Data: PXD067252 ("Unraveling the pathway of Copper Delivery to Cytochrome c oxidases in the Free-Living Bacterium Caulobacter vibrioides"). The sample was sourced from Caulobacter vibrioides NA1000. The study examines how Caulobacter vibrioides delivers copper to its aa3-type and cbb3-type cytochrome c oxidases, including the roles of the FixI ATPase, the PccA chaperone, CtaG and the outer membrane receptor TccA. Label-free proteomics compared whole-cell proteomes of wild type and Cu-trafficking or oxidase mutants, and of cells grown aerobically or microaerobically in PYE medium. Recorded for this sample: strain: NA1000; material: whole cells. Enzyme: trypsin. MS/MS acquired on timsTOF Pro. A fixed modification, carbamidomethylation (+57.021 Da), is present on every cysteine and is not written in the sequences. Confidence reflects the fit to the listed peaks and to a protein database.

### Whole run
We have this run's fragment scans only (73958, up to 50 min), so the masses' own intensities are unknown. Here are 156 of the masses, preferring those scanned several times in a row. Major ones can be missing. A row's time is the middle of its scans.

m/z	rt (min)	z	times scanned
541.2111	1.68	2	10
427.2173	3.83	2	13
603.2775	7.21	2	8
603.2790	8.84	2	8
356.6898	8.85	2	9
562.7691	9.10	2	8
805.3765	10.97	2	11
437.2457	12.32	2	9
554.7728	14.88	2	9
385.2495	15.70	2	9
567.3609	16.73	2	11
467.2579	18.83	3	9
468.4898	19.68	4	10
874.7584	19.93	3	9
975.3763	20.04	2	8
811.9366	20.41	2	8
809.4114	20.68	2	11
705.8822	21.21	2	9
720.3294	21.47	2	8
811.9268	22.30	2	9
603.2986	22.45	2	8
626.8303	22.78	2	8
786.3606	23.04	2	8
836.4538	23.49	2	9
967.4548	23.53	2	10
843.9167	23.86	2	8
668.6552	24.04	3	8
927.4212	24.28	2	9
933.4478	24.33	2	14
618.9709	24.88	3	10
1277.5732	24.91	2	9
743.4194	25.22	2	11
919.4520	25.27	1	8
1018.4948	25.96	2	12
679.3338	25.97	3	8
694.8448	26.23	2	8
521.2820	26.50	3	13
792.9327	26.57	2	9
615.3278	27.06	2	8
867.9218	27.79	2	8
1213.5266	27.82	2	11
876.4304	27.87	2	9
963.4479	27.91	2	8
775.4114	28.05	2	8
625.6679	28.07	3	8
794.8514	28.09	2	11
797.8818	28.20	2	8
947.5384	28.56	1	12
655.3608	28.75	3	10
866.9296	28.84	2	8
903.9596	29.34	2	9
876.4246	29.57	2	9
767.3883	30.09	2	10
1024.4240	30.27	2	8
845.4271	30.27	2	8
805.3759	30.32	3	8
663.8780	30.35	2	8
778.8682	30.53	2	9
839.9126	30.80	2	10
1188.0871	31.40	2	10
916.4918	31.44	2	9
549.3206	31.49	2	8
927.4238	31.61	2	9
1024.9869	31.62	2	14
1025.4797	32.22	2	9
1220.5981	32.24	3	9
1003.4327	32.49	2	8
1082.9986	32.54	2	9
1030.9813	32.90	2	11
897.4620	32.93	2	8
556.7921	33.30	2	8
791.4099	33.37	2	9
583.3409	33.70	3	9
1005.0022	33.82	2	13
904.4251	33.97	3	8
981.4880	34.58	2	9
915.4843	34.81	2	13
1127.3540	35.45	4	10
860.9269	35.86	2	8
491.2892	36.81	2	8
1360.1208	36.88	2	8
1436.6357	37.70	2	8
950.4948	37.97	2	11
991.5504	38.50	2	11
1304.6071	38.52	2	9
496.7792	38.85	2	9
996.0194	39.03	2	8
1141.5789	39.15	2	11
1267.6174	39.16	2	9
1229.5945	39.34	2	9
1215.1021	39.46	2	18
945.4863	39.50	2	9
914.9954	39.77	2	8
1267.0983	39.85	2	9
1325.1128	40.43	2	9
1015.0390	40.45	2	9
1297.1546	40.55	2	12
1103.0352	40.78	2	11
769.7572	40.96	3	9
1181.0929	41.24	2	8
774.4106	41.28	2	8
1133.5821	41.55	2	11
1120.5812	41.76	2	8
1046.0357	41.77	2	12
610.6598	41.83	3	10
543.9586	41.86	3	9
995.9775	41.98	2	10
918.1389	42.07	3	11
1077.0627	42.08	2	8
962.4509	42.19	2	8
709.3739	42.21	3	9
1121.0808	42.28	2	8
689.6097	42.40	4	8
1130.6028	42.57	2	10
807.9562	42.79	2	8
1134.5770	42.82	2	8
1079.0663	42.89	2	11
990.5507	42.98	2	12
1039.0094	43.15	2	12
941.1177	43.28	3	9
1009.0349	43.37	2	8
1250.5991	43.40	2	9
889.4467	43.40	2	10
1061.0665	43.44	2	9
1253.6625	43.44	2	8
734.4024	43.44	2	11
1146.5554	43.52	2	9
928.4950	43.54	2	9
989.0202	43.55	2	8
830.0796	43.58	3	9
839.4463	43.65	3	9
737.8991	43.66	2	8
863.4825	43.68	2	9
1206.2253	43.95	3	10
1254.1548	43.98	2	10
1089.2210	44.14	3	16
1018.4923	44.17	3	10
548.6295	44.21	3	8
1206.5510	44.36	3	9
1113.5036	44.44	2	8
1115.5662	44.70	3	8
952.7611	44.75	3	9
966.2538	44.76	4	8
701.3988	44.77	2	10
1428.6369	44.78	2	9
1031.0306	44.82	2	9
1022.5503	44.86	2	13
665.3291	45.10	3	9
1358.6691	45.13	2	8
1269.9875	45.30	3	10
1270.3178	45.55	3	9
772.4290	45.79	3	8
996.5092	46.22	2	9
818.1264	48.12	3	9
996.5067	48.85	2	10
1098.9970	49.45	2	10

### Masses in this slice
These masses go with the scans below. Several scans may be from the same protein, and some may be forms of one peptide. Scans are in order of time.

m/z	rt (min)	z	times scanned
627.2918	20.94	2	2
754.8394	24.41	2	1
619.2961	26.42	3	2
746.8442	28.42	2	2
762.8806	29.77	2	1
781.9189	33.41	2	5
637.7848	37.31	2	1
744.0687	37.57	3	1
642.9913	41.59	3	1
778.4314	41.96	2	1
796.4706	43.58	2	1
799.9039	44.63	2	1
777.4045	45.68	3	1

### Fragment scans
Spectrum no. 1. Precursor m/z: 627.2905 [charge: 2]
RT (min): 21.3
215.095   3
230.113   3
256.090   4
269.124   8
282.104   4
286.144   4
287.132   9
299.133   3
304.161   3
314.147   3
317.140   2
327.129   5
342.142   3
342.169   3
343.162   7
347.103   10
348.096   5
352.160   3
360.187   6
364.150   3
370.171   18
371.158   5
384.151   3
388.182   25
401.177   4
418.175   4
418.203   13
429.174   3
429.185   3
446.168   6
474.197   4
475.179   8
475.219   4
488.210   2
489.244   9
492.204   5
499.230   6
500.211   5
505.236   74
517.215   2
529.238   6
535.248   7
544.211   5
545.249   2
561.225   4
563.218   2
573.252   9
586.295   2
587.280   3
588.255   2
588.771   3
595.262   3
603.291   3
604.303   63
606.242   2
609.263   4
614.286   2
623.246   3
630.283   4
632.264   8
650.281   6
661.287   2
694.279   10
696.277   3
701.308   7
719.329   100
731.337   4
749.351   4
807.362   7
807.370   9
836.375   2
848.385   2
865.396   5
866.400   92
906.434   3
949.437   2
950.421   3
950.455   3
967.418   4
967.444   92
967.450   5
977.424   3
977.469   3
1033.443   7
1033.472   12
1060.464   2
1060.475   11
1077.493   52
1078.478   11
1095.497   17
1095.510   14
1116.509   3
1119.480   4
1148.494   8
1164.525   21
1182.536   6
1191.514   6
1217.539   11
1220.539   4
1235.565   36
Peptide: ASQTFDVSNER
Estimated probability: 99%
Protein: CsgG-related curli protein (CCNA_01766, A0A0H3C7C9)
Fragment matches:
* 719.329 = y6
* 866.400 = y7
* 505.236 = y4
* 604.303 = y5
* 1077.493 = y9-H2O
* 388.182 = b4
* 1164.525 = y10-H2O
* 370.171 = b4-H2O
* 1095.510 = y9
* 418.203 = y3
* 1078.478 = y9-NH3
* 287.132 = b3
* 632.264 = b6-H2O
* 269.124 = b3-H2O
* 535.248 = b5
* 360.187 = a4
* 1182.536 = y10
* 650.281 = b6
* 492.204 = QTFD internal
* 967.450 = y8
* 371.158 = b4-NH3
* 401.177 = y3-NH3
* 475.219 = y8-H2O++
* 749.351 = b7
* 731.337 = b7-H2O
* 364.150 = TFD internal
* 950.421 = b9
* 230.113 = QT internal
* 304.161 = y2
* 587.280 = y5-NH3
* 836.375 = b8
* 488.210 = y4-NH3
* 586.295 = y5-H2O
* 949.437 = y8-H2O
* 848.385 = y7-H2O
Further peaks fit a co-eluting peptide: DCAVIAEM(ox)DGR, charge 2, m/z 626.77; its peaks: b3 347.103, b4 446.168, y5 623.246, y6 694.279, y7 807.362, y8 906.434, y9 977.469

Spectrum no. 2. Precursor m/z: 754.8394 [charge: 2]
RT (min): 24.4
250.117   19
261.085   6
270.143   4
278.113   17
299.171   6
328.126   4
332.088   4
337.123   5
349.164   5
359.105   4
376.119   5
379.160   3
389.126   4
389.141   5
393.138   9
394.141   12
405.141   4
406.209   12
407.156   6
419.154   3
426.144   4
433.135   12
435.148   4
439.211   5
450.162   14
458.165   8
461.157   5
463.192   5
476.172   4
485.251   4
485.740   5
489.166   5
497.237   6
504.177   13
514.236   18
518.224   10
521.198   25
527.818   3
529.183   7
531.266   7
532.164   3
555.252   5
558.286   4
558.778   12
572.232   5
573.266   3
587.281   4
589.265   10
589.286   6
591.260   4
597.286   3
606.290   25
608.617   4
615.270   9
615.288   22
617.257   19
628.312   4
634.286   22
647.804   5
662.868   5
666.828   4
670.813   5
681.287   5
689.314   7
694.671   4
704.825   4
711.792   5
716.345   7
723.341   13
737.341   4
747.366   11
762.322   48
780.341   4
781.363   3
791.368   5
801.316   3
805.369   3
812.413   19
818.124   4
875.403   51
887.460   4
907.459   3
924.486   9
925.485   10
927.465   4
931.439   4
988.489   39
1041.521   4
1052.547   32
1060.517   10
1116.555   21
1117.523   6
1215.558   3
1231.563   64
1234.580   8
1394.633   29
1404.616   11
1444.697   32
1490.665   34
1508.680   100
Peptide: NYDGALLM(ox)TSHDR
Estimated probability: 99%
Protein: Probable ATP-binding protein YbiT (CCNA_01050, A0A0H3C5C8)
Fragment matches:
* 1508.680 = precursor
* 1231.563 = y11
* 875.403 = y7
* 762.322 = y6
* 988.489 = y8
* 1052.547 = y10-CH4SO
* 1394.633 = y12
* 521.198 = b5
* 606.290 = a6
* 634.286 = b6
* 615.288 = y5
* 1116.555 = y10
* 250.117 = a2
* 617.257 = b6-NH3
* 514.236 = y4
* 278.113 = b2
* 450.162 = b4
* 504.177 = b5-NH3
* 558.778 = y10++
* 433.135 = b4-NH3
* 747.366 = b7
* 925.485 = y8-CH4SO iso1
* 393.138 = b3
* 924.486 = y8-CH4SO
* 689.314 = y12-NH3++
* 261.085 = b2-NH3
* 407.156 = YDGA internal
* 485.740 = y8-H2O++
* 376.119 = b3-NH3
* 1041.521 = y9-H2O

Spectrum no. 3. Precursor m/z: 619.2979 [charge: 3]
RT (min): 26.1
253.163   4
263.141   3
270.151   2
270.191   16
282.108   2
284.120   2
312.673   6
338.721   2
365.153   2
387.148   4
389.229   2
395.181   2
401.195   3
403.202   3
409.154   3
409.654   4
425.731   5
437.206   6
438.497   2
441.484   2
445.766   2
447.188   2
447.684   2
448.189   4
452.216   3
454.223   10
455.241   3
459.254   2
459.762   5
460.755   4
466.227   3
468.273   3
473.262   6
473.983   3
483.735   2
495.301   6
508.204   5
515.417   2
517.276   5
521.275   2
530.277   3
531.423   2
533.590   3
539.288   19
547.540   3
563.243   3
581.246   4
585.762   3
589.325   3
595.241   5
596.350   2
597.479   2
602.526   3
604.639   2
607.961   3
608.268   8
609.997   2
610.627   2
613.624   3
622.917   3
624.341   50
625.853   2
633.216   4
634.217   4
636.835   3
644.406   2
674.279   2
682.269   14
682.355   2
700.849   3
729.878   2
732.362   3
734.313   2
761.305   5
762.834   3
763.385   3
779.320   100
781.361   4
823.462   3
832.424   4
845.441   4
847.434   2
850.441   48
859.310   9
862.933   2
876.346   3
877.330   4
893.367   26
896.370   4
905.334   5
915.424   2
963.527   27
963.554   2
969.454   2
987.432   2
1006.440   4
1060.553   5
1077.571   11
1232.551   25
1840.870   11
Peptide: not identified

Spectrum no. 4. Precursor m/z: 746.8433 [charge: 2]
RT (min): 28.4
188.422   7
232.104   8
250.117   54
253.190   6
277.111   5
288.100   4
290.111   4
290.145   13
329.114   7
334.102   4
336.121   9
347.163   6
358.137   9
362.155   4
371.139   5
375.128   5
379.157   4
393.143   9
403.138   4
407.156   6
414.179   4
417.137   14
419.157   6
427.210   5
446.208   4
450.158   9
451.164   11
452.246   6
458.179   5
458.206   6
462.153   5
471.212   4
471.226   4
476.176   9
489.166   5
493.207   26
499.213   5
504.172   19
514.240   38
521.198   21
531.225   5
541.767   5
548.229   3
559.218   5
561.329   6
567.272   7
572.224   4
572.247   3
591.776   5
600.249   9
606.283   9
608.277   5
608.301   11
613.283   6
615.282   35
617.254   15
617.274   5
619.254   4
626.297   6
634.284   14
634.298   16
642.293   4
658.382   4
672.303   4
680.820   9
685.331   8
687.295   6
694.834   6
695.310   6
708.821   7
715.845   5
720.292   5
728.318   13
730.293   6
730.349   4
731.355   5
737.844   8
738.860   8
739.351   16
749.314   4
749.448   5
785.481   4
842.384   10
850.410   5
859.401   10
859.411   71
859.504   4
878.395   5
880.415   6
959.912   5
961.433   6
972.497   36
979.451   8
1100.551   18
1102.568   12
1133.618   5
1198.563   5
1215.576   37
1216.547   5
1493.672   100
Against scan 2, this peptide measures about 15.99 Da lighter. Recurring here: that scan's b3, b4, b5, b6, y4 and y5. Moved by the same mass: that scan's y7 to 859.411, y8 to 972.497, y10 to 1100.551, y11 to 1215.576.
Peptide: NYDGALLMTSHDR
Estimated probability: 99%
Protein: Probable ATP-binding protein YbiT (CCNA_01050, A0A0H3C5C8)
Fragment matches:
* 859.411 = y7
* 250.117 = a2
* 514.240 = y4
* 1215.576 = y11
* 972.497 = y8
* 615.282 = y5
* 493.207 = a5
* 521.198 = b5
* 504.172 = b5-NH3
* 1100.551 = y10
* 617.254 = b6-NH3
* 634.284 = b6
* 290.145 = y2
* 728.318 = y6-H2O
* 608.301 = y11++
* 842.384 = y7-NH3
* 393.143 = b3
* 450.158 = b4
* 336.121 = YDG internal
* 680.820 = y12-H2O++
* 979.451 = b9
* 737.844 = precursor-H2O++
* 407.156 = YDGA internal
* 961.433 = b9-H2O
* 1198.563 = y11-NH3
* 375.128 = b3-H2O
* 878.395 = b8
* 850.410 = a8
* 541.767 = y10-H2O++
* 427.210 = y3
* 730.349 = b7-NH3

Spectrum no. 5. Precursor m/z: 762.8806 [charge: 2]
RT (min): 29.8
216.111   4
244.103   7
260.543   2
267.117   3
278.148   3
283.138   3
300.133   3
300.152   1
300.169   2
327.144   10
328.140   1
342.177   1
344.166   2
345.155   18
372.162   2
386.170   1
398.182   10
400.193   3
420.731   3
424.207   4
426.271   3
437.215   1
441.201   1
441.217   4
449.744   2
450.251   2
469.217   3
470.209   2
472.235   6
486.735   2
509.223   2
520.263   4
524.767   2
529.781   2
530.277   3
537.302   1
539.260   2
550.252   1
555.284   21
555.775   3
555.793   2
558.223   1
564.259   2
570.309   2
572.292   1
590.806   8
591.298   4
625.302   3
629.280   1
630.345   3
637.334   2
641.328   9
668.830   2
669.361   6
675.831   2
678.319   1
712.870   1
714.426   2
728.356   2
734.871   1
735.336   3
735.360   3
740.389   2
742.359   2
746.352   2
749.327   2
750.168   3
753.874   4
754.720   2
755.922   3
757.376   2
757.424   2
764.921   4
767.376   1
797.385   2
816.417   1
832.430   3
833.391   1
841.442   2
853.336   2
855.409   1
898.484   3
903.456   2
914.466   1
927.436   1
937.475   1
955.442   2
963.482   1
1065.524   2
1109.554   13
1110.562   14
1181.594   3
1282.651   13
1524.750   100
Peptide: GWTAPDKNTLYMK
Estimated probability: 90%
Protein: Uncharacterized protein (CCNA_00263, A0A0H3C6D7)
Fragment matches:
* 1524.750 = precursor
* 555.284 = y9++
* 345.155 = b3
* 1110.562 = y9 iso1
* 1109.554 = y9
* 398.182 = b4-H2O
* 327.144 = b3-H2O
* 641.328 = y11++
* 590.806 = y10++
* 244.103 = b2
* 753.874 = precursor-H2O++
* 216.111 = a2
* 441.217 = y3
* 278.148 = y2
* 637.334 = y5-H2O

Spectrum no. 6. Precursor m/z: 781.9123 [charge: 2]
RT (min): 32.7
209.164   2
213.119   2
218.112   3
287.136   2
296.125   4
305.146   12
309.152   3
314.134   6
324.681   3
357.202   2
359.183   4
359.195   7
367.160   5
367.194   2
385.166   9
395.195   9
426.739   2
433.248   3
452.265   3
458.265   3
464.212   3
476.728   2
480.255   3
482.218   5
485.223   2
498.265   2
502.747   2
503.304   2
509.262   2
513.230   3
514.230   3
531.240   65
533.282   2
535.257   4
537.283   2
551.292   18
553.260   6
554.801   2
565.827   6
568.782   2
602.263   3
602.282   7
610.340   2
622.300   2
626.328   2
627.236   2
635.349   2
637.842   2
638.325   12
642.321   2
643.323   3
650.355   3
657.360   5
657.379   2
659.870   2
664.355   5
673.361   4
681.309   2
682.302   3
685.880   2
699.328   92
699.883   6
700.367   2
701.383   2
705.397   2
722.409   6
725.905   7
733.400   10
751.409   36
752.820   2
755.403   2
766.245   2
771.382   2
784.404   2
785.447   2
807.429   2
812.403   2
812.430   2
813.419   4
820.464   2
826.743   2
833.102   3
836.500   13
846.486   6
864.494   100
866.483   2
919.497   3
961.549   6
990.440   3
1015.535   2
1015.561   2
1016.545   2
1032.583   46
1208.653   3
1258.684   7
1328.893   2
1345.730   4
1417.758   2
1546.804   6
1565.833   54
Peptide: LTGAHASLIPAPESAQ
Estimated probability: 99%
Protein: Cobalt-zinc-cadmium resistance protein czcC (CCNA_02471, A0A0H3CAK6)
Fragment matches:
* 864.494 = b9
* 699.328 = y7
* 531.240 = y5
* 1032.583 = b11
* 751.409 = b8
* 551.292 = b6
* 836.500 = a9
* 638.325 = b7
* 305.146 = y3
* 733.400 = b8-H2O
* 395.195 = PAPE internal
* 1258.684 = b13
* 602.282 = y6
* 553.260 = PAPESA internal
* 699.883 = b15-H2O++
* 961.549 = b10
* 846.486 = b9-H2O
* 314.134 = PES internal
* 664.355 = b14-H2O++
* 673.361 = b14++
* 296.125 = PES-H2O internal
* 1345.730 = b14
* 480.255 = b5
* 218.112 = y2
* 513.230 = y5-H2O
* 682.302 = y7-NH3
* 452.265 = a5
* 812.403 = y8
* 287.136 = y3-H2O
* 533.282 = b6-H2O
* 681.309 = y7-H2O

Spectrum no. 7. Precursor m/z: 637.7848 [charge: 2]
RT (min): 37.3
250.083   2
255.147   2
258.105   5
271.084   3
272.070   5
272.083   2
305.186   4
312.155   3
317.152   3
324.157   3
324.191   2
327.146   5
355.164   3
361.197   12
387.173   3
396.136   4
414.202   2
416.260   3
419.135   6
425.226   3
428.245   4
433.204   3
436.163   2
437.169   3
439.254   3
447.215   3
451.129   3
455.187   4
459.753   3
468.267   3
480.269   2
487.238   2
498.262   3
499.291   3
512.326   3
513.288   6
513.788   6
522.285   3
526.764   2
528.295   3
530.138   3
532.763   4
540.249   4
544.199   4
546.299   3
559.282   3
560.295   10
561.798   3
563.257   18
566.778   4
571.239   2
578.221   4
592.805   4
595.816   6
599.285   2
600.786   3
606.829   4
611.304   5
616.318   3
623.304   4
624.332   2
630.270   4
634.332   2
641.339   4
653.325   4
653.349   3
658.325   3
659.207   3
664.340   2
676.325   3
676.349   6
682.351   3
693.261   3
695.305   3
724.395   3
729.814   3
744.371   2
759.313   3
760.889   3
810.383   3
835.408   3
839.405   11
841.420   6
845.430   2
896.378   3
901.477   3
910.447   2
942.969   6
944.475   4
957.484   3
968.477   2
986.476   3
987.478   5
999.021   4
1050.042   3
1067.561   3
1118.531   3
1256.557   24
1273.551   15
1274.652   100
Peptide: QCFYLSDWR
Estimated probability: 90%
Protein: Uncharacterized protein (CCNA_00263, A0A0H3C6D7)
Fragment matches:
* 563.257 = y4
* 361.197 = y2
* 839.405 = y6
* 676.349 = y5
* 419.135 = b3-NH3
* 272.070 = b2-NH3
* 271.084 = b2-H2O
* 658.325 = y5-H2O
* 986.476 = y7
* 896.378 = b7-H2O
* 968.477 = y7-H2O
* 436.163 = b3

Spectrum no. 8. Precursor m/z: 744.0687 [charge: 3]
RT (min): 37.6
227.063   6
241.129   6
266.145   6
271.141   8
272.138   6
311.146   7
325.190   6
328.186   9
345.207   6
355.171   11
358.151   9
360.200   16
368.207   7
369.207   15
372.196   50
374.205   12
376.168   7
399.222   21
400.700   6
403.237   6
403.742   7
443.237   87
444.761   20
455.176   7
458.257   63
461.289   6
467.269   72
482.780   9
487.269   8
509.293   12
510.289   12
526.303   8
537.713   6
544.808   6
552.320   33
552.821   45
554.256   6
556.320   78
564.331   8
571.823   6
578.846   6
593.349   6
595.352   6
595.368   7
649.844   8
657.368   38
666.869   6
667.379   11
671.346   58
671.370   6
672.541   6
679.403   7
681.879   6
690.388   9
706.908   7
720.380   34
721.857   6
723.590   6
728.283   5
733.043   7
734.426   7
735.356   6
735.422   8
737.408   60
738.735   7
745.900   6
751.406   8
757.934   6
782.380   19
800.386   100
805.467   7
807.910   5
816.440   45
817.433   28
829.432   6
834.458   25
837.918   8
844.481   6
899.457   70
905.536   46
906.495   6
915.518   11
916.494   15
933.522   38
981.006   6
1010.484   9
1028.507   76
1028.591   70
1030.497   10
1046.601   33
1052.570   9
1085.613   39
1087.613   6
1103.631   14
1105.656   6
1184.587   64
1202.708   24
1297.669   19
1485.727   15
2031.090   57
Peptide: QAAVRPNPVIGVEVEDLAGT(-h2o)GR
Estimated probability: 85%
Protein: Cobalt-zinc-cadmium resistance protein czcC (CCNA_02471, A0A0H3CAK6)
Fragment matches:
* 800.386 = y8
* 443.237 = y5
* 556.320 = y6
* 1028.507 = y10
* 467.269 = b9++
* 899.457 = y9
* 1028.591 = b10-H2O
* 1184.587 = y12
* 458.257 = b9-H2O++
* 737.408 = b7
* 671.346 = y7
* 2031.090 = y20
* 372.196 = y4
* 905.536 = a9
* 552.821 = b11++ iso1
* 816.440 = b8-H2O
* 1085.613 = b11-H2O
* 657.368 = b13-H2O++
* 933.522 = b9
* 720.380 = b7-NH3
* 552.320 = b11++
* 1046.601 = b10
* 817.433 = b8-NH3
* 834.458 = b8
* 1202.708 = b12
* 399.222 = IGVE internal
* 782.380 = y8-H2O
* 1297.669 = y13
* 360.200 = b7-H2O++
* 916.494 = b9-NH3
* 369.207 = b7++
* 1103.631 = b11
* 509.293 = b5-NH3
* 915.518 = b9-H2O
* 355.171 = y4-NH3
* 1010.484 = y10-H2O
* 328.186 = VEV internal
* 271.141 = b3
* 526.303 = b5
* 368.207 = RPN internal
* 706.908 = b14-H2O++
* 325.190 = LAGT(-h2o) internal
* 829.432 = b16-NH3++
* 400.700 = y8++
* 593.349 = b12-NH3++

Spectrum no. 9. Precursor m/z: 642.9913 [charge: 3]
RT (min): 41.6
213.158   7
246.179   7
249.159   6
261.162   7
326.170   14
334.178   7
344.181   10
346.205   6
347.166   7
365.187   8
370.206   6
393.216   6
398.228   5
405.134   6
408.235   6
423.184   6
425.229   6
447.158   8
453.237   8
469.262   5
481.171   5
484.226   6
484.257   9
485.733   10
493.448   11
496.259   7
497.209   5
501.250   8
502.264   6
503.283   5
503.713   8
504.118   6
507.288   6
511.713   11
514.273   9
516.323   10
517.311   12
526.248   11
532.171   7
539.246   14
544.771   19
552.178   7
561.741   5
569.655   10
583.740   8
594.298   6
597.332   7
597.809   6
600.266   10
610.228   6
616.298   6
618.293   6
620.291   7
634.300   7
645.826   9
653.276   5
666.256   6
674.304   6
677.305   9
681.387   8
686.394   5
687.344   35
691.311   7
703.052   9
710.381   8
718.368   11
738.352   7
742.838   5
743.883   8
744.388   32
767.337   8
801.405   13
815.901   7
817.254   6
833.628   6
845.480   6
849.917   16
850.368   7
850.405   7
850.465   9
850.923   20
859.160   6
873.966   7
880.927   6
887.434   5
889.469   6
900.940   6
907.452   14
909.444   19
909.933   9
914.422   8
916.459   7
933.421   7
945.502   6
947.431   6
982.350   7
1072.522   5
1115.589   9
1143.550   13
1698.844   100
Peptide: IDPDIWVVEIEDRDGR
Estimated probability: 99%
Protein: DUF1491 domain-containing protein (CCNA_01118, A0A0H3C766)
Fragment matches:
* 1698.844 = y14
* 687.344 = y11++
* 544.771 = y9++
* 849.917 = y14++
* 326.170 = b3
* 801.405 = y13++
* 710.381 = PDIWVV internal
* 743.883 = y12++
* 347.166 = y3
* 594.298 = y10++
* 423.184 = b4-H2O
* 618.293 = y5

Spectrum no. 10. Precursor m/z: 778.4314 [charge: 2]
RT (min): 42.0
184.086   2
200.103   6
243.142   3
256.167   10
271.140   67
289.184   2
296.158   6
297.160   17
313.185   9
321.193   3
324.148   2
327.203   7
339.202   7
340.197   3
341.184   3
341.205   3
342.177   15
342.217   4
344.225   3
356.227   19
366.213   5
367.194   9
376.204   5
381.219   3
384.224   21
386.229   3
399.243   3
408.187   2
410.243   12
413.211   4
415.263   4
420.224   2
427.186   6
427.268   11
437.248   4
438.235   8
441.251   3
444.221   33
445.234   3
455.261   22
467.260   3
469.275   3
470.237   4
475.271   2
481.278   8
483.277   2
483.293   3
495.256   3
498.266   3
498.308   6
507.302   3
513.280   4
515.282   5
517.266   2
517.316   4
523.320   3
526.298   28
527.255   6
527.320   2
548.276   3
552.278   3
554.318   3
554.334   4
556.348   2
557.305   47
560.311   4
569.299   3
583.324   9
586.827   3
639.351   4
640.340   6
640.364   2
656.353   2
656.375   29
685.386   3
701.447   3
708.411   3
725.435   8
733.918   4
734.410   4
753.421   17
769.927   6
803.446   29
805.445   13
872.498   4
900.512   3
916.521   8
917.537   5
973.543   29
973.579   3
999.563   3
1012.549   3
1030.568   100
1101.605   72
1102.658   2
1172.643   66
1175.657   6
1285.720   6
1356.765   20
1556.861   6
Peptide: IAAAQASLAQKAGEAR
Estimated probability: 90%
Protein: Cobalt-zinc-cadmium resistance protein czcC (CCNA_02471, A0A0H3CAK6)
Fragment matches:
* 1030.568 = y10
* 1101.605 = y11
* 271.140 = AAQ internal
* 526.298 = b6
* 455.261 = b5
* 342.177 = AAAQ internal
* 427.268 = a5
* 256.167 = b3
* 438.235 = b5-NH3
* 327.203 = b4
* 498.308 = a6
* 769.927 = precursor-NH3++
* 437.248 = b5-H2O
* 554.318 = b12-NH3++
* 708.411 = b8-H2O
* 1012.549 = y10-H2O

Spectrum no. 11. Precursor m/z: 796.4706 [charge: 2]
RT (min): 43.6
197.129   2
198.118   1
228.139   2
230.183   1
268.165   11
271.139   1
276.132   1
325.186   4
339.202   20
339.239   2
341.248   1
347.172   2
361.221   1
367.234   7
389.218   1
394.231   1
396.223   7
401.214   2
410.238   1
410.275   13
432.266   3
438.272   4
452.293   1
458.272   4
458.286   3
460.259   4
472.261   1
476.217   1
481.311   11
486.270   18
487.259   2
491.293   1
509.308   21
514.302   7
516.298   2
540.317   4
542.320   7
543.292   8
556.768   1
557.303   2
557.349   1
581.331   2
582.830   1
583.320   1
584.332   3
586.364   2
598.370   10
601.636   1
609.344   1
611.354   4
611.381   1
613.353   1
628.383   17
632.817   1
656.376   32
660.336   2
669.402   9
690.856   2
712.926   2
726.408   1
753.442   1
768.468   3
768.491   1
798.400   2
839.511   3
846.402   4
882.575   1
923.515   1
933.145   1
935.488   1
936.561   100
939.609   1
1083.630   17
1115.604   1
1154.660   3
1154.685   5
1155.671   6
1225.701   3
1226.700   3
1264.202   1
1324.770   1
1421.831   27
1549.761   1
Peptide: GLPVAAFPAVAPAALAR
Estimated probability: 99%
Protein: Phytoene/squalene synthase family protein (CCNA_02066, A0A0H3CB12)
Fragment matches:
* 936.561 = y10
* 656.376 = b7
* 1421.831 = y15
* 509.308 = b6
* 339.202 = PVAA internal
* 486.270 = PVAAF internal
* 1083.630 = y11
* 628.383 = a7
* 410.275 = a5
* 268.165 = b3
* 481.311 = a6
* 598.370 = y6
* 669.402 = y7
* 542.320 = y11++
* 367.234 = b4
* 438.272 = b5
* 839.511 = y9
* 1226.700 = y13 iso1
* 1225.701 = y13
* 768.468 = y8
* 1154.660 = y12
* 581.331 = y6-NH3
* 339.239 = a4
* 197.129 = PV internal
* 1324.770 = y14
* 491.293 = b6-H2O
* 583.320 = PVAAFP internal
* 389.218 = VAAF internal
* 613.353 = y13++

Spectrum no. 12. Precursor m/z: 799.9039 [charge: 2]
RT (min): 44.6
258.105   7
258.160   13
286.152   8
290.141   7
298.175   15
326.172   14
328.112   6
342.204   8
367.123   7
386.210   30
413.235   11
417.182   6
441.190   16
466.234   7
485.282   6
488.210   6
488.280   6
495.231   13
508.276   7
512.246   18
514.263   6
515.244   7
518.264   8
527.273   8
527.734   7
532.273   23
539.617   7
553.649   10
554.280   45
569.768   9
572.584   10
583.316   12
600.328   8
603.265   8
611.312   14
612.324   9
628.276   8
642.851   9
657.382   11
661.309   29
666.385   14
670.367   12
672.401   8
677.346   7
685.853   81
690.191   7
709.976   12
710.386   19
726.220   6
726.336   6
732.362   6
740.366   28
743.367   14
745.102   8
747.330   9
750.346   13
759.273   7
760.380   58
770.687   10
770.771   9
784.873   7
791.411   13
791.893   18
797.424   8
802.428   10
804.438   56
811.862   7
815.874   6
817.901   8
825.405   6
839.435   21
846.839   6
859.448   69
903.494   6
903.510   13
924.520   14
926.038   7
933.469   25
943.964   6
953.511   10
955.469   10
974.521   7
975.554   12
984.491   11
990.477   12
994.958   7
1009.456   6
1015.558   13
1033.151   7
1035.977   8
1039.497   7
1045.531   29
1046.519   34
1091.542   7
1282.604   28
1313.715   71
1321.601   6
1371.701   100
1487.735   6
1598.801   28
Compared with scan 9, the neutral mass is about 328.16 Da lighter. Shared peaks include scan 9's b3. Moved by the same mass, divided by the ion's charge: scan 9's y5 to 290.141 (y2 here), y14++ to 685.853 (y11++ here).
Peptide: IDPDIWVVEIEDR
Estimated probability: 99%
Protein: DUF1491 domain-containing protein (CCNA_01118, A0A0H3C766)
Fragment matches:
* 685.853 = y11++
* 859.448 = y7
* 760.380 = y6
* 554.280 = b5
* 1045.531 = y8
* 661.309 = y5
* 1598.801 = precursor
* 740.366 = b6
* 532.273 = y4
* 839.435 = b7
* 710.386 = PDIWVV internal
* 512.246 = PDIW internal
* 441.190 = b4
* 298.175 = a3
* 743.367 = y12++
* 326.172 = b3
* 342.204 = VEI internal
* 677.346 = y11-NH3++
* 290.141 = y2
* 515.244 = y4-NH3
* 328.112 = DPD internal
* 514.263 = y4-H2O

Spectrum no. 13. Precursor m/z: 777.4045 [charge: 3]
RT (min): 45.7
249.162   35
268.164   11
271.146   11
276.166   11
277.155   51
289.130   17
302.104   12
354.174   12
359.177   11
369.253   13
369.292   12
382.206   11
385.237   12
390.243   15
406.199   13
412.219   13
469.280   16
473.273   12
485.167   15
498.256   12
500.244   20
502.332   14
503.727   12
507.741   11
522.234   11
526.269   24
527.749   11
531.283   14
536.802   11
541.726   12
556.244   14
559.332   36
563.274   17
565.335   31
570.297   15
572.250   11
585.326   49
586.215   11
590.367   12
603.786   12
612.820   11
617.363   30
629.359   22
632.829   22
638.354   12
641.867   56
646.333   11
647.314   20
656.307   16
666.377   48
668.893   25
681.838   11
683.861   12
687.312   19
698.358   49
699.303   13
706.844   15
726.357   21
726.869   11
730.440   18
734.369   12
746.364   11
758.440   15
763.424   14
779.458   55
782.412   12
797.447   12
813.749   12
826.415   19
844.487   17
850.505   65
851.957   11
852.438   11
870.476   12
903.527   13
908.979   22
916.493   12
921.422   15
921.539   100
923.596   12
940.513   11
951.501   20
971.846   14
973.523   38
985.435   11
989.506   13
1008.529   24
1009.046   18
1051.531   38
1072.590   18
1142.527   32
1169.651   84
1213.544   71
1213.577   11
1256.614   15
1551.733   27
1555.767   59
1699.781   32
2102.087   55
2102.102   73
Peptide: DLSSLLSHCEAPVAALTVTAFK
Estimated probability: 90%
Protein: CsgG-related curli protein (CCNA_01766, A0A0H3C7C9)
Fragment matches:
* 921.539 = y9
* 2102.102 = y20
* 1213.544 = b11
* 850.505 = y8
* 779.458 = y7
* 277.155 = y2-NH3
* 666.377 = y6
* 1051.531 = y20++
* 559.332 = y11++
* 1142.527 = b10
* 565.335 = y5
* 1551.733 = b15
* 629.359 = b6
* 390.243 = y7++
* 903.527 = y9-H2O
* 498.256 = b5-H2O
* 268.164 = APV internal

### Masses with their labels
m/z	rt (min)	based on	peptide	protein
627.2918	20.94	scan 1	ASQTFDVSNER	CsgG-related curli protein (A0A0H3C7C9)
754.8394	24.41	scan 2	NYDGALLM(ox)TSHDR	Probable ATP-binding protein YbiT (A0A0H3C5C8)
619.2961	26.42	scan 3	unlabelled	-
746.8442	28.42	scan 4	NYDGALLMTSHDR	Probable ATP-binding protein YbiT (A0A0H3C5C8)
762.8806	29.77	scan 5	GWTAPDKNTLYMK	Uncharacterized protein (A0A0H3C6D7)
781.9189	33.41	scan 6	LTGAHASLIPAPESAQ	Cobalt-zinc-cadmium resistance protein czcC (A0A0H3CAK6)
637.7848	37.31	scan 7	QCFYLSDWR	Uncharacterized protein (A0A0H3C6D7)
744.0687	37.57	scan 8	QAAVRPNPVIGVEVEDLAGT(-h2o)GR	Cobalt-zinc-cadmium resistance protein czcC (A0A0H3CAK6)
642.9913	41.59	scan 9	IDPDIWVVEIEDRDGR	DUF1491 domain-containing protein (A0A0H3C766)
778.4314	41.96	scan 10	IAAAQASLAQKAGEAR	Cobalt-zinc-cadmium resistance protein czcC (A0A0H3CAK6)
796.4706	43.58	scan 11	GLPVAAFPAVAPAALAR	Phytoene/squalene synthase family protein (A0A0H3CB12)
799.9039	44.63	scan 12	IDPDIWVVEIEDR	DUF1491 domain-containing protein (A0A0H3C766)
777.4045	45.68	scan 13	DLSSLLSHCEAPVAALTVTAFK	CsgG-related curli protein (A0A0H3C7C9)

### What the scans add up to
- Scans 1 and 13: 2 peptides of CsgG-related curli protein (CCNA_01766, A0A0H3C7C9). These scans cover residues 31-52 and 190-200 of its 261 residues.
- Scans 5 and 7: 2 peptides of Uncharacterized protein (CCNA_00263, A0A0H3C6D7). These scans cover residues 42-63 of its 140 residues.
- Scans 6, 8 and 10: 3 peptides of Cobalt-zinc-cadmium resistance protein czcC (CCNA_02471, A0A0H3CAK6). These scans cover residues 64-85, 329-344 and 406-421 of its 421 residues.
- Scans 9 and 12: 2 peptides of DUF1491 domain-containing protein (CCNA_01118, A0A0H3C766). These scans cover residues 85-100 of its 109 residues.